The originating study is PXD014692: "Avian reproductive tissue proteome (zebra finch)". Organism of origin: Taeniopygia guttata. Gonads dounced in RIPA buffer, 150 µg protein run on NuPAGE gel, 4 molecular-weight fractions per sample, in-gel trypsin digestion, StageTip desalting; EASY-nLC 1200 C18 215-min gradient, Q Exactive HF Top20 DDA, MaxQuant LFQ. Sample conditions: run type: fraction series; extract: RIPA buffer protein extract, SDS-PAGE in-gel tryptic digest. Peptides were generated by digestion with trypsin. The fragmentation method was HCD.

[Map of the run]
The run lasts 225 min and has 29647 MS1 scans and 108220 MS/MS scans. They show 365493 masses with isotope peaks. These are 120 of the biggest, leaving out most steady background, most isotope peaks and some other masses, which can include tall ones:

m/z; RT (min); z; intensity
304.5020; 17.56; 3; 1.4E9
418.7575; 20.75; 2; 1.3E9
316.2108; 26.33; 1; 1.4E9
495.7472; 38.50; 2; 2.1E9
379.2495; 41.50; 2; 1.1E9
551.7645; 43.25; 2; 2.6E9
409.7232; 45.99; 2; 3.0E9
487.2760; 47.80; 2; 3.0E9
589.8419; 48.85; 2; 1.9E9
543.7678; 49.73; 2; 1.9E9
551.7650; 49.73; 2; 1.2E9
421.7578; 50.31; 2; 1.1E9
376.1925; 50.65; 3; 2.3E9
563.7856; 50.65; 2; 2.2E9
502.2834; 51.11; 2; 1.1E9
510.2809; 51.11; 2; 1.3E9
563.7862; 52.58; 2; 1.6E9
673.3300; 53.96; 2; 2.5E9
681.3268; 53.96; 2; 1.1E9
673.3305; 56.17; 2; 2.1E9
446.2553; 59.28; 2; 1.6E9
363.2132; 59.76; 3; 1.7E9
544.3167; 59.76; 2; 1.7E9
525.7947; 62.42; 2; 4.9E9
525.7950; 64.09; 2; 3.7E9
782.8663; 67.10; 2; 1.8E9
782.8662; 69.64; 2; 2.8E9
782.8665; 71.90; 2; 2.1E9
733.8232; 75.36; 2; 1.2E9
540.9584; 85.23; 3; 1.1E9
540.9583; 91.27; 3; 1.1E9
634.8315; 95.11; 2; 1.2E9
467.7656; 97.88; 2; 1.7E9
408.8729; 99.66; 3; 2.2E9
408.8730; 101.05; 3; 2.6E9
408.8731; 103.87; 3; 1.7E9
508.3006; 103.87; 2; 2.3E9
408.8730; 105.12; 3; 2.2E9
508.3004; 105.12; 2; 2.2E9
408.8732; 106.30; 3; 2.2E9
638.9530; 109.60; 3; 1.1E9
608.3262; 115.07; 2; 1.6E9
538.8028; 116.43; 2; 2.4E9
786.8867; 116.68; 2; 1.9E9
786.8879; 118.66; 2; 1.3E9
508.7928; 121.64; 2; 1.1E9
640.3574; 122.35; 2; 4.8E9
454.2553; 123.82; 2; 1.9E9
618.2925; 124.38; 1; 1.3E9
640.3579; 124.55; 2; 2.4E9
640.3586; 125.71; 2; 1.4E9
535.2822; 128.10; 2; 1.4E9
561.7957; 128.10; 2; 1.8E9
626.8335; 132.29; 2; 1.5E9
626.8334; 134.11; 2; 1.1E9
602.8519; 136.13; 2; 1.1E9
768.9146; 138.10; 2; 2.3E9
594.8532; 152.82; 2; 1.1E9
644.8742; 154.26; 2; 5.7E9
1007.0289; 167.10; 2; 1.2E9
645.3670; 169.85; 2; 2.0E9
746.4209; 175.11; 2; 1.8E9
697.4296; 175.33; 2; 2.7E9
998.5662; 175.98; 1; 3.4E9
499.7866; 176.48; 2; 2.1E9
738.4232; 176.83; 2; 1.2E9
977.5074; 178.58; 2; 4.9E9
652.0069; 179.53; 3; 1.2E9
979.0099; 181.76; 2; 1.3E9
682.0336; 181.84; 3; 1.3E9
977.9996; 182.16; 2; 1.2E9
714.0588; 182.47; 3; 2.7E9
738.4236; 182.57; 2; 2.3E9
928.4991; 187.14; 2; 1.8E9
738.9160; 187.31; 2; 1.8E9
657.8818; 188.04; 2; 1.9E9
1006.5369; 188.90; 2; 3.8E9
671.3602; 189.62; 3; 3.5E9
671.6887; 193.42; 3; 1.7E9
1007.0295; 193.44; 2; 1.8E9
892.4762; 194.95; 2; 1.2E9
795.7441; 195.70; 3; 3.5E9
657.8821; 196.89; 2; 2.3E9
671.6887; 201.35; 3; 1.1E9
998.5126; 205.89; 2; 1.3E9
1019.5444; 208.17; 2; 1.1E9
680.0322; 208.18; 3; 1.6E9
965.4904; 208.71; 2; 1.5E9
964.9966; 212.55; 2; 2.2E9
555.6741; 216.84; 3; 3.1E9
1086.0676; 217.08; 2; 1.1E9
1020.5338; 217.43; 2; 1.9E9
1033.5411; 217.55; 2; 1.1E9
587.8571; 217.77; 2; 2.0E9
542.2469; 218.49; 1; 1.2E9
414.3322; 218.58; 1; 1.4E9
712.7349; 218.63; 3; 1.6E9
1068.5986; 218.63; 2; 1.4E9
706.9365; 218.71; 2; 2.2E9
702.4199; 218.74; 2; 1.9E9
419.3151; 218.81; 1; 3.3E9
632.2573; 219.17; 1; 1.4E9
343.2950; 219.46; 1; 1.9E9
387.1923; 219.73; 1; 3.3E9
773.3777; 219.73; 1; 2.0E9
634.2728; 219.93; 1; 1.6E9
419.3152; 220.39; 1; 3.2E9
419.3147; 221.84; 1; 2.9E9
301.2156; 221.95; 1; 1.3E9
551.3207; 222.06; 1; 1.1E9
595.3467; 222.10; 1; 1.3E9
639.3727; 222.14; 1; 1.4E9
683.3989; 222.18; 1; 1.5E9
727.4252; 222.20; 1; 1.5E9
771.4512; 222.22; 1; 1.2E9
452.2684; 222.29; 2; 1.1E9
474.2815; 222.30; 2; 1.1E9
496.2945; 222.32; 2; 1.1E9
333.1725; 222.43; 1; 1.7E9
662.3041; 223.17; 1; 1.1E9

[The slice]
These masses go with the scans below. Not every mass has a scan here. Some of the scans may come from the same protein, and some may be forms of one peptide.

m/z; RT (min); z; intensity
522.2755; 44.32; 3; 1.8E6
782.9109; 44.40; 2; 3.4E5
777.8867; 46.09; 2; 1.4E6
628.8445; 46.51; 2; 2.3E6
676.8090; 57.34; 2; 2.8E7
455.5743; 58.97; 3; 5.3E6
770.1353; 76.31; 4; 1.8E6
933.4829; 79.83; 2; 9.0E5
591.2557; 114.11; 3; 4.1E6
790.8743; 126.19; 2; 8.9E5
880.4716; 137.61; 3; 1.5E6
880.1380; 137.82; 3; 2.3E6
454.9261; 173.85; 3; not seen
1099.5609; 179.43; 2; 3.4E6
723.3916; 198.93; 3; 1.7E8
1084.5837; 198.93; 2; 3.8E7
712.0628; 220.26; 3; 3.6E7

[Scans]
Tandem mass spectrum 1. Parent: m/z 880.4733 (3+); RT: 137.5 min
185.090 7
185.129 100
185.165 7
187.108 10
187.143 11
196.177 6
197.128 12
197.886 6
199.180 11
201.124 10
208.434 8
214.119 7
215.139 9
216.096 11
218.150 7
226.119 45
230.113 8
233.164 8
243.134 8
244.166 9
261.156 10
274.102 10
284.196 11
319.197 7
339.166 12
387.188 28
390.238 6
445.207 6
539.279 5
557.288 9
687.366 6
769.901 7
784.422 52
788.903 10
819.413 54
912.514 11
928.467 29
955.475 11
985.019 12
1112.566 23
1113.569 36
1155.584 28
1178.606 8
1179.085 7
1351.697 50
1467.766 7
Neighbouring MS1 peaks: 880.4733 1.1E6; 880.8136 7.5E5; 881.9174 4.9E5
Peptide: IAVSGELLTSEAALQQDKPPAEATAK isolated at M+1
ID confidence: 0.99
Interpreted peaks: 185.13 = b2, 187.11 = y4-NH3 2+, 187.14 = internal LT-CO, 197.13 = internal LT-H2O, 201.12 = y2-NH3, 215.14 = internal LT, 218.15 = y2, 243.13 = internal EL, 274.10 = internal SGE, 284.20 = b3, 319.20 = y3, 387.19 = internal SGEL, 390.24 = y4, 539.28 = b6-H2O, 557.29 = b6, 687.37 = y7, 769.90 = y15 2+, 784.42 = y8, 912.51 = y9, 928.47 = y18 2+, 985.02 = y19 2+, 1155.58 = y11, 1467.77 = y14

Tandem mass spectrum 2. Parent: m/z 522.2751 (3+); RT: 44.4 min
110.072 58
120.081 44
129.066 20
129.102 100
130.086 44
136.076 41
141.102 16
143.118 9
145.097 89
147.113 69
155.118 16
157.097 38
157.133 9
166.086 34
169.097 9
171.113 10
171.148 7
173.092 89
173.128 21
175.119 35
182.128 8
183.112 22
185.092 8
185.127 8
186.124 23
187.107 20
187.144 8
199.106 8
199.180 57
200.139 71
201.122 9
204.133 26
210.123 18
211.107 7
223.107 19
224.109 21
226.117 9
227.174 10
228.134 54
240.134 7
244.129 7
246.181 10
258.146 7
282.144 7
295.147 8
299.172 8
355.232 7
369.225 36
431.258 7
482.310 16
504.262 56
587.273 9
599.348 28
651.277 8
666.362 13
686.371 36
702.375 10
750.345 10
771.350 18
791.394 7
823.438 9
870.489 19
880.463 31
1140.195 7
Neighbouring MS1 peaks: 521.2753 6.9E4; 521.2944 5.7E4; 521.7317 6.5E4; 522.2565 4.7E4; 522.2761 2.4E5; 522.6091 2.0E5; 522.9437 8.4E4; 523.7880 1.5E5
Peptide: VGSLDNVGHSPAGGAVK
ID confidence: 0.99
Interpreted peaks: 110.07 = immonium H, 129.10 = a2, 130.09 = y1-NH3, 147.11 = y1, 157.10 = b2, 226.12 = b3-H2O, 228.13 = internal GAV, 240.13 = internal GSL-H2O, 244.13 = b3, 246.18 = y2, 258.15 = internal GSL, 431.26 = y5, 599.35 = y7, 686.37 = y8, 823.44 = y9, 880.46 = y10

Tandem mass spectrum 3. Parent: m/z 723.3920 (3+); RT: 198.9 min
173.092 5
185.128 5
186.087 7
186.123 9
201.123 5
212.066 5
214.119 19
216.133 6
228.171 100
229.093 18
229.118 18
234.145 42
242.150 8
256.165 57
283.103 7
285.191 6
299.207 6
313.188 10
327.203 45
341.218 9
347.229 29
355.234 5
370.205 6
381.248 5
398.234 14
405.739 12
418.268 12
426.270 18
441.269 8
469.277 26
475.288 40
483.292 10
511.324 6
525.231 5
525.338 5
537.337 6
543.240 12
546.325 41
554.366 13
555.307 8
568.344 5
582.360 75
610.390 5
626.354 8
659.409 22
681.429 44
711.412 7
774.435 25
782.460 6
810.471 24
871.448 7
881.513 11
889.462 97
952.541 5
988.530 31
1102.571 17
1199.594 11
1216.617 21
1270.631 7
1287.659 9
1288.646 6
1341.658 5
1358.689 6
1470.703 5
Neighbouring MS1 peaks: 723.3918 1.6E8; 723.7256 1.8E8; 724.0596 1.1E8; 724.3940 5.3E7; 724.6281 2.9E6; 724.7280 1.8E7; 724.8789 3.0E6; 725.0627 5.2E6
Peptide: LNIAADLVQASTPLEIPQM[Oxidation]K
ID confidence: 0.55
Interpreted peaks: 341.22 = b3, 483.29 = b5, 568.34 = y5-CH4SO, 810.47 = b8, 1358.69 = y12

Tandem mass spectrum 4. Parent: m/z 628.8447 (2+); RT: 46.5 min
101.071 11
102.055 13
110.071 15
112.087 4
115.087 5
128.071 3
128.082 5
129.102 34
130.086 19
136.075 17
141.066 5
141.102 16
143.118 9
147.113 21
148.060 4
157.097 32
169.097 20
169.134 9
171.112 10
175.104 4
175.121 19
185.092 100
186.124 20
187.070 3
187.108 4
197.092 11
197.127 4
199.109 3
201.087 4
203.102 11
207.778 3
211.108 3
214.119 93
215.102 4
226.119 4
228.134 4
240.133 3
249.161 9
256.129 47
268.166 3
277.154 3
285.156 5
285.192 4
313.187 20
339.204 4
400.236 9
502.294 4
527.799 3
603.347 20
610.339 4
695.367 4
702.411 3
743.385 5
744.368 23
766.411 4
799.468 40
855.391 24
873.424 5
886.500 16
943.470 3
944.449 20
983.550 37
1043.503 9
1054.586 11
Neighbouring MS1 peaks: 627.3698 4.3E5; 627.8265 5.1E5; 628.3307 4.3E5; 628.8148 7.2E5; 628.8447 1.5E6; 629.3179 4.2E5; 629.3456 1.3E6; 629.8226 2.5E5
Peptide: TTAPSPVTAAAAAK
ID confidence: 0.99
Interpreted peaks: 129.10 = y1-H2O, 130.09 = y1-NH3, 147.11 = y1, 175.10 = a2, 185.09 = b2-H2O, 203.10 = b2, 214.12 = internal AAA, 256.13 = b3-H2O, 285.16 = internal AAAA, 400.24 = y9 2+, 502.29 = y6, 527.80 = y12 2+, 603.35 = y7, 702.41 = y8, 799.47 = y9, 886.50 = y10, 983.55 = y11, 1054.59 = y12

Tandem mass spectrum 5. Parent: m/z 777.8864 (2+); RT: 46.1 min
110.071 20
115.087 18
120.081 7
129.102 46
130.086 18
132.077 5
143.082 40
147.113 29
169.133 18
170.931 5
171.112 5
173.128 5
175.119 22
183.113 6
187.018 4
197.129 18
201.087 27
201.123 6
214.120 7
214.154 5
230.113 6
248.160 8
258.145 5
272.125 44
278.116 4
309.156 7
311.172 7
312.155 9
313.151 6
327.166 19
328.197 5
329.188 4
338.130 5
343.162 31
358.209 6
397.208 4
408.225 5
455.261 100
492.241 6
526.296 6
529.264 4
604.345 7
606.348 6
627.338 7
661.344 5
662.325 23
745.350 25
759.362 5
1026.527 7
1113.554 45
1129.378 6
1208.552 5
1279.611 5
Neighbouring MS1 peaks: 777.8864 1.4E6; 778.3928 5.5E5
Peptide: AAEAVSGNDITAPPNK
ID confidence: 0.90
Interpreted peaks: 115.09 = a2, 129.10 = y1-H2O, 130.09 = y1-NH3, 143.08 = b2, 147.11 = y1, 171.11 = internal AV, 201.09 = internal AE, 258.15 = internal AVS, 272.13 = b3, 309.16 = internal PPN, 343.16 = b4, 358.21 = y3, 455.26 = y4, 526.30 = y5, 529.26 = b6, 627.34 = y6, 1026.53 = y10, 1113.55 = y11

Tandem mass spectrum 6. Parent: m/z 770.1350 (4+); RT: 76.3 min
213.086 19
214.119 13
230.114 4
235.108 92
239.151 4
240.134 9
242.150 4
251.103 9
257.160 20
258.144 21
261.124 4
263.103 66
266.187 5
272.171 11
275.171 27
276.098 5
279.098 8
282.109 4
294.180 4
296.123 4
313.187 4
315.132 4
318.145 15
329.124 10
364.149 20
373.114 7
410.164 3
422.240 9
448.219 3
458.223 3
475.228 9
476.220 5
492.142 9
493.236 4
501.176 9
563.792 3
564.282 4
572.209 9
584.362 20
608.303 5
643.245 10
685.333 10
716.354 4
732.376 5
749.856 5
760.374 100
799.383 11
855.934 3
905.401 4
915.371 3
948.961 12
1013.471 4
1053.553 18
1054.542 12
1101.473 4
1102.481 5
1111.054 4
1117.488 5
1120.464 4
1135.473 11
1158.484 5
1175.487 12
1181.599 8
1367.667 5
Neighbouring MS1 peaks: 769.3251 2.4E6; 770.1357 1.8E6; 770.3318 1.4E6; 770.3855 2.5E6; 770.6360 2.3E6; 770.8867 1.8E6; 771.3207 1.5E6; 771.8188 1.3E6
Peptide: RPQYTNPPVQGEIVEGADNQGAGDGRPVR
ID confidence: 0.90
Interpreted peaks: 257.16 = y2-NH3, 294.18 = internal PPV, 315.13 = internal QGE, 422.24 = internal PPVQ, 563.79 = y11 2+, 584.36 = y5, 608.30 = internal PPVQGE, 685.33 = y14 2+, 732.38 = b13-NH3 2+, 749.86 = y15 2+, 760.37 = b6, 799.38 = y16 2+, 855.93 = y17 2+, 948.96 = y19 2+, 1053.55 = b9, 1111.05 = y22 2+, 1181.60 = b10, 1367.67 = b12

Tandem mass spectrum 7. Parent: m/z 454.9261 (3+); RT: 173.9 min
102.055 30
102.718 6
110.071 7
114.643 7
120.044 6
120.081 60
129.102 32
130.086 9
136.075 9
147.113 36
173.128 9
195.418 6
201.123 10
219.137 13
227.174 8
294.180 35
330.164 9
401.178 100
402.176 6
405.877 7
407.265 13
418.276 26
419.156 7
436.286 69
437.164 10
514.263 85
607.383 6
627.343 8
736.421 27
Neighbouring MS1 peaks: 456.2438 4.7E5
Peptide: REDILESILFK
ID confidence: 0.99
Interpreted peaks: 102.06 = immonium E, 120.08 = immonium F, 129.10 = y1-H2O, 130.09 = y1-NH3, 147.11 = y1, 173.13 = internal SI-CO, 201.12 = internal SI, 227.17 = internal IL, 294.18 = y2, 330.16 = internal LES, 401.18 = b3, 407.27 = y3, 514.26 = b4, 607.38 = y5, 627.34 = b5, 736.42 = y6

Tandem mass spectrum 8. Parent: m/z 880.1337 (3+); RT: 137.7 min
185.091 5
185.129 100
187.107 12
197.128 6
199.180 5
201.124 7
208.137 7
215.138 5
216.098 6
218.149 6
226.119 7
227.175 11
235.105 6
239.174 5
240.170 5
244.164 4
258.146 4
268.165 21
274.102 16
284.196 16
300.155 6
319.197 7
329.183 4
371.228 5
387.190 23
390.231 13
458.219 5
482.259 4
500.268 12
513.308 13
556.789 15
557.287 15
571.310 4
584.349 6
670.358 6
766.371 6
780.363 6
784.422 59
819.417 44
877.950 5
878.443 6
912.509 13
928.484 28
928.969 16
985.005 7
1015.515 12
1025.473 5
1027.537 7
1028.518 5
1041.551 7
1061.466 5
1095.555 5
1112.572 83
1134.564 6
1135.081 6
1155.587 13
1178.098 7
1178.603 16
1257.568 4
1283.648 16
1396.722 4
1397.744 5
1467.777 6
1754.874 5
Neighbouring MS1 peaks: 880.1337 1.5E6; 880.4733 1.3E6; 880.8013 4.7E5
Peptide: IAVSGELLTSEAALQQDKPPAEATAK
ID confidence: 0.98
Interpreted peaks: 185.13 = b2, 187.11 = y4-NH3 2+, 197.13 = internal LT-H2O, 199.18 = internal LL-CO, 201.12 = y2-NH3, 215.14 = internal LT, 218.15 = y2, 227.18 = internal LL, 258.15 = internal AVS, 274.10 = internal SGE, 284.20 = b3, 300.16 = internal GEL, 319.20 = y3, 371.23 = b4, 390.23 = y4, 557.29 = b6, 784.42 = y8, 877.95 = y17 2+, 912.51 = y9, 928.48 = y18 2+, 985.01 = y19 2+, 1027.54 = y10, 1041.55 = y20 2+, 1134.56 = y22 2+, 1155.59 = y11, 1178.10 = y23 2+, 1178.60 = y23 2+ iso1, 1283.65 = y12, 1396.72 = y13, 1467.78 = y14, 1754.87 = y17

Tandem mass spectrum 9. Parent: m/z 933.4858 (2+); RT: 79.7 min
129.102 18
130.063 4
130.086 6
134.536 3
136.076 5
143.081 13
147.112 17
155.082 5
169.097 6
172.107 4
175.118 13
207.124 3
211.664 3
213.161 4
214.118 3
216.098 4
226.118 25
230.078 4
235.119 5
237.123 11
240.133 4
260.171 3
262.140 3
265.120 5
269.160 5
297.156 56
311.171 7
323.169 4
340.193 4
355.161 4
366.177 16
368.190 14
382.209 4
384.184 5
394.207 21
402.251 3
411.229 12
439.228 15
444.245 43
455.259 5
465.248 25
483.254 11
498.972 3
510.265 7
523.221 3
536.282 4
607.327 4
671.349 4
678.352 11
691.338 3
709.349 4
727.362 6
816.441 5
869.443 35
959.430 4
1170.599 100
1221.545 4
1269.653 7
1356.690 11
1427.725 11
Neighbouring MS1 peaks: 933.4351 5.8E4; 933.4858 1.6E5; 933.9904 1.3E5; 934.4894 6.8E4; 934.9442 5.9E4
Peptide: AAAPGAASVPATDAASLPAEK
ID confidence: 0.99
Interpreted peaks: 129.10 = y1-H2O, 130.09 = y1-NH3, 143.08 = b2, 147.11 = y1, 155.08 = internal PG, 169.10 = internal AP, 214.12 = b3, 226.12 = internal APG, 240.13 = internal AAP, 297.16 = internal AAPG, 311.17 = b4, 368.19 = b5, 384.18 = internal PGAAS, 439.23 = b6, 444.25 = y4, 483.25 = internal PGAASV, 510.27 = b7, 678.35 = b9-H2O, 1170.60 = y12, 1269.65 = y13, 1356.69 = y14, 1427.73 = y15

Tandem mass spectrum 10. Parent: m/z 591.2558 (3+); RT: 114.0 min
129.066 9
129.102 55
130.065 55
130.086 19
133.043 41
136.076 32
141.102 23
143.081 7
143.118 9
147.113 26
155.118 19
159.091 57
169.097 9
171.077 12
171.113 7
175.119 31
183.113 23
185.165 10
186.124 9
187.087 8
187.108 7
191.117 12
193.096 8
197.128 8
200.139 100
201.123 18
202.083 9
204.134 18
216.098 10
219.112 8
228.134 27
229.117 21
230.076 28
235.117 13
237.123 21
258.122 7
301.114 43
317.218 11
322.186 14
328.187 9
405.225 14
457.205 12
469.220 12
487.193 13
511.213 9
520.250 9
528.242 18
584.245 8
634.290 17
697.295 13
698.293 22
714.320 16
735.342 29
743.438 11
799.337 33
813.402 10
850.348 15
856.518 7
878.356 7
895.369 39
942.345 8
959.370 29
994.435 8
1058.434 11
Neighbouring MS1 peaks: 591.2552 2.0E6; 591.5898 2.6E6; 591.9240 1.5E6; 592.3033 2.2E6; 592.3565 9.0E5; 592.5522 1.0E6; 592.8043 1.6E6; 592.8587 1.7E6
Peptide: not identified

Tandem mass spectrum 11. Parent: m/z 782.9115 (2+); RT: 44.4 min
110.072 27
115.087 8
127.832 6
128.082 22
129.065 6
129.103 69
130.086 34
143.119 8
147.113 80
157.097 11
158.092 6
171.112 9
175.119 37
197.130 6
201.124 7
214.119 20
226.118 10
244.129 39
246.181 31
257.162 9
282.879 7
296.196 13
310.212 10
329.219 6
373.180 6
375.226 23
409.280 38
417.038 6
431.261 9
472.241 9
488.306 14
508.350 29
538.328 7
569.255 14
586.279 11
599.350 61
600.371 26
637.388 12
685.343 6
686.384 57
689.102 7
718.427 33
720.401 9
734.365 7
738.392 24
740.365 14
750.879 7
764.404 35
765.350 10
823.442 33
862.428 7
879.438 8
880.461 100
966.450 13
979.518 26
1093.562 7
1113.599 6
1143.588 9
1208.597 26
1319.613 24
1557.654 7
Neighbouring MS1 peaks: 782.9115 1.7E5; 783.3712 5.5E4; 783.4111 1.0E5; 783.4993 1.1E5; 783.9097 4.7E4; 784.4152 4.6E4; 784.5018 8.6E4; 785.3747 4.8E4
Same neutral mass as scan 2, at another charge and at about the same time. Recurring here: that scan's b3, y1, y2, y5, y7, y8, y9 and y10.
Peptide: VGSLDNVGHSPAGGAVK
ID confidence: 0.99
Interpreted peaks: 110.07 = immonium H, 129.07 = internal AG, 129.10 = a2, 130.09 = y1-NH3, 143.12 = internal AV-CO, 147.11 = y1, 157.10 = b2, 171.11 = internal AV, 201.12 = internal SL, 214.12 = internal NV, 226.12 = b3-H2O, 244.13 = b3, 246.18 = y2, 431.26 = y5, 472.24 = b5, 569.26 = b6-NH3, 586.28 = b6, 599.35 = y7, 685.34 = b7, 686.38 = y8, 823.44 = y9, 879.44 = b9, 880.46 = y10, 966.45 = b10, 979.52 = y11, 1093.56 = y12, 1208.60 = y13, 1319.61 = b15

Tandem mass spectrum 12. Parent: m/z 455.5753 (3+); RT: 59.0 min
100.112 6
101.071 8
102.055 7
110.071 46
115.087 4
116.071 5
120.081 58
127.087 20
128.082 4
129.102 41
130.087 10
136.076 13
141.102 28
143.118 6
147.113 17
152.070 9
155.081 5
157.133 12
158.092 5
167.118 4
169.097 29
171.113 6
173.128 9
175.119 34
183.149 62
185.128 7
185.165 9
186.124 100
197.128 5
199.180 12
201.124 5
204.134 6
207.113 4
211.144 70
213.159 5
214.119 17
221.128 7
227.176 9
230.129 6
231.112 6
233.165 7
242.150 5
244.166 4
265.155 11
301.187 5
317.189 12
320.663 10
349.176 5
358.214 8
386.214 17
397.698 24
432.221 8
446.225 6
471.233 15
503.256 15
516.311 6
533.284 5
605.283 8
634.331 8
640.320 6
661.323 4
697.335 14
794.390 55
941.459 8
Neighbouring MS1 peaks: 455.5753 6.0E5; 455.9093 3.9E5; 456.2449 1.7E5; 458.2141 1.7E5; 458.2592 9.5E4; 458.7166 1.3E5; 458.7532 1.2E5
Peptide: NVPLFPGHADAAR
ID confidence: 0.99
Interpreted peaks: 110.07 = immonium H, 120.08 = immonium F, 127.09 = internal PG-CO, 155.08 = internal PG, 158.09 = y1-NH3, 175.12 = y1, 183.15 = internal PL-CO, 186.12 = a2, 197.13 = internal VP, 211.14 = internal PL, 214.12 = b2, 317.19 = y3, 320.66 = y6 2+, 349.18 = y7 2+, 358.21 = internal PLF, 397.70 = y8 2+, 432.22 = y4, 471.23 = y9 2+, 503.26 = y5, 640.32 = y6, 697.34 = y7, 794.39 = y8, 941.46 = y9

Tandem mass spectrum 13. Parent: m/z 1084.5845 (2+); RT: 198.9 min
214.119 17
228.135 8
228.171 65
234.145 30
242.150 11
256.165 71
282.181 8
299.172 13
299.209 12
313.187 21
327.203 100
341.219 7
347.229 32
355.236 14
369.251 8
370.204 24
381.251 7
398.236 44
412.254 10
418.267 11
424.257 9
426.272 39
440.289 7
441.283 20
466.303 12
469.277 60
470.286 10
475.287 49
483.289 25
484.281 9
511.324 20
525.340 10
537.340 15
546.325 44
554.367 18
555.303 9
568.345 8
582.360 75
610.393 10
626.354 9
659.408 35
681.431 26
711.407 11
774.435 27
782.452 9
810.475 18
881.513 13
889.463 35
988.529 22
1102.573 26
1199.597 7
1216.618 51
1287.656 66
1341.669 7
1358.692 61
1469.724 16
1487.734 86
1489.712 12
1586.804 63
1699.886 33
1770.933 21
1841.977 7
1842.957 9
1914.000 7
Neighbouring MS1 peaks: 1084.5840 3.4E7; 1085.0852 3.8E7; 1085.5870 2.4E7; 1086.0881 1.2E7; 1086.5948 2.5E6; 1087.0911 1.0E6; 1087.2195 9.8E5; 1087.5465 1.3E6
Peptide: LNIAADLVQASTPLEIPQM[Oxidation]K
ID confidence: 0.85
Alternatives: LNIAADLVAQSTPLEIPQM[Oxidation]K (0.05)
The peaks leave doubt about the order of one residue pair.
Interpreted peaks (top candidate): 228.14 = b2, 341.22 = b3, 412.25 = b4, 483.29 = b5, 568.35 = y5-CH4SO, 711.41 = b7, 810.48 = b8, 1341.67 = y12-NH3, 1358.69 = y12

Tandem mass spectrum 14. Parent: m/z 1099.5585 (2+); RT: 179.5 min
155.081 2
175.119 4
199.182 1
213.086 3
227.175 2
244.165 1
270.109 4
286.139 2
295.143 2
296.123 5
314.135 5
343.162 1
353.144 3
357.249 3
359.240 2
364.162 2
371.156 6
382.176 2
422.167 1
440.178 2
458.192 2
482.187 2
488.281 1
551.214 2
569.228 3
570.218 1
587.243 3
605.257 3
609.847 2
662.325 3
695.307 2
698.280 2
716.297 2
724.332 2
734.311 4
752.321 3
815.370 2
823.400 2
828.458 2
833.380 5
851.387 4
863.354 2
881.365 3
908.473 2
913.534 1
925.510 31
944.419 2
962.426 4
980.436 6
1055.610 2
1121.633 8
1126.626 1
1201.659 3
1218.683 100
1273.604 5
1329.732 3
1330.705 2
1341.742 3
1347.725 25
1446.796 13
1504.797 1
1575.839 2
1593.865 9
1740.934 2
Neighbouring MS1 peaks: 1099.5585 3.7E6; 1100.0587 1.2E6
Peptide: GPDTSFFVEPPVPPAATEAIR
ID confidence: 0.99
Interpreted peaks: 155.08 = b2, 175.12 = y1, 213.09 = internal PD, 270.11 = b3, 295.14 = internal FF, 296.12 = internal PDT-H2O, 314.14 = internal PDT, 343.16 = a4, 353.14 = b4-H2O, 359.24 = y3, 371.16 = b4, 382.18 = internal SFF, 440.18 = b5-H2O, 458.19 = b5, 488.28 = y4, 587.24 = b6-H2O, 605.26 = b6, 609.85 = y12 2+, 695.31 = internal PDTSFF, 724.33 = a7, 734.31 = b7-H2O, 752.32 = b7, 823.40 = a8, 828.46 = y8, 833.38 = b8-H2O, 851.39 = b8, 925.51 = y9, 962.43 = b9-H2O, 980.44 = b9, 1121.63 = y11, 1201.66 = y12-NH3, 1218.68 = y12, 1273.60 = b12, 1330.71 = y13-NH3, 1347.73 = y13, 1446.80 = y14, 1593.87 = y15, 1740.93 = y16

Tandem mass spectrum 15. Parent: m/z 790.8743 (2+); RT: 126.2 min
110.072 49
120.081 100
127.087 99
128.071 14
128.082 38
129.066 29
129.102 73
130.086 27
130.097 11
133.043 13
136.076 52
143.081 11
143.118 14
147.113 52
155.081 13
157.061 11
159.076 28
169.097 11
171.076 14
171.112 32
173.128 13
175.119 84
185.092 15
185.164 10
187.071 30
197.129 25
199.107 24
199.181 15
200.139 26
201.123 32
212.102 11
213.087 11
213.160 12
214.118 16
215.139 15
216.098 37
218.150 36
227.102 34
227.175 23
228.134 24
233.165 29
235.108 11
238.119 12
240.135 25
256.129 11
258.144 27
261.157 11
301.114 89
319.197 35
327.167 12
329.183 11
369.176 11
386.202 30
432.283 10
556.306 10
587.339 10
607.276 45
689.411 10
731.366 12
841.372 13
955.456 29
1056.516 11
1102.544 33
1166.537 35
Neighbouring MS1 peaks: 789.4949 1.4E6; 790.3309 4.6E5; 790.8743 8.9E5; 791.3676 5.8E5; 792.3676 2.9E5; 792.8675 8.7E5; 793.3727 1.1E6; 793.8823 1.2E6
Peptide: GENLPDLSFPTDM[Oxidation]K isolated at M+1
ID confidence: 0.75
Interpreted peaks: 120.08 = immonium F, 129.10 = y1-H2O, 130.09 = y1-NH3, 147.11 = y1, 159.08 = a2, 187.07 = b2, 301.11 = b3, 607.28 = y5, 841.37 = y7, 955.46 = b9-H2O, 1102.54 = y10-CH4SO, 1166.54 = y10

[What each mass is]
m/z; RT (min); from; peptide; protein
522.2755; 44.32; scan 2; VGSLDNVGHSPAGGAVK; MAP4
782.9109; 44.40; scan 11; VGSLDNVGHSPAGGAVK; MAP4
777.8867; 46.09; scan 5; AAEAVSGNDITAPPNK; MAP4
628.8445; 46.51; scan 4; TTAPSPVTAAAAAK; MAP4
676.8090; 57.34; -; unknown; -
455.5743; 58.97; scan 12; NVPLFPGHADAAR; MAP4
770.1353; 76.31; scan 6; RPQYTNPPVQGEIVEGADNQGAGDGRPVR; YBX1
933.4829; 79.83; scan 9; AAAPGAASVPATDAASLPAEK; MAP4
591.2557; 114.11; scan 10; unknown; -
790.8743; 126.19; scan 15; GENLPDLSFPTDM[Oxidation]K isolated at M+1 (uncertain); MAP4, if the peptide is right
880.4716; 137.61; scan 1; IAVSGELLTSEAALQQDKPPAEATAK isolated at M+1; MAP4
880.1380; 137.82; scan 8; IAVSGELLTSEAALQQDKPPAEATAK; MAP4
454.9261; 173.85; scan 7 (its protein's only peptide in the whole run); REDILESILFK; ATXN2 (rests on one peptide)
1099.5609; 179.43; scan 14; GPDTSFFVEPPVPPAATEAIR; MAP4
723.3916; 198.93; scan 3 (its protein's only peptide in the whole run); LNIAADLVQASTPLEIPQM[Oxidation]K (uncertain); AVEN, if the peptide is right (rests on one peptide)
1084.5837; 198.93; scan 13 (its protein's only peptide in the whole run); LNIAADLVQASTPLEIPQM[Oxidation]K; AVEN (rests on one peptide)
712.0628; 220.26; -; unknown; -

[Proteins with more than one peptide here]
- Scans 1, 2, 4, 5, 8, 9, 11, 12 and 14: 7 peptides of Microtubule-associated protein (MAP4, A0A674HIW3). These scans cover residues 162-174, 235-255, 290-310, 507-532, 632-647, 762-775 and 1040-1056 of its 1103 residues. Scan 15 may belong here too.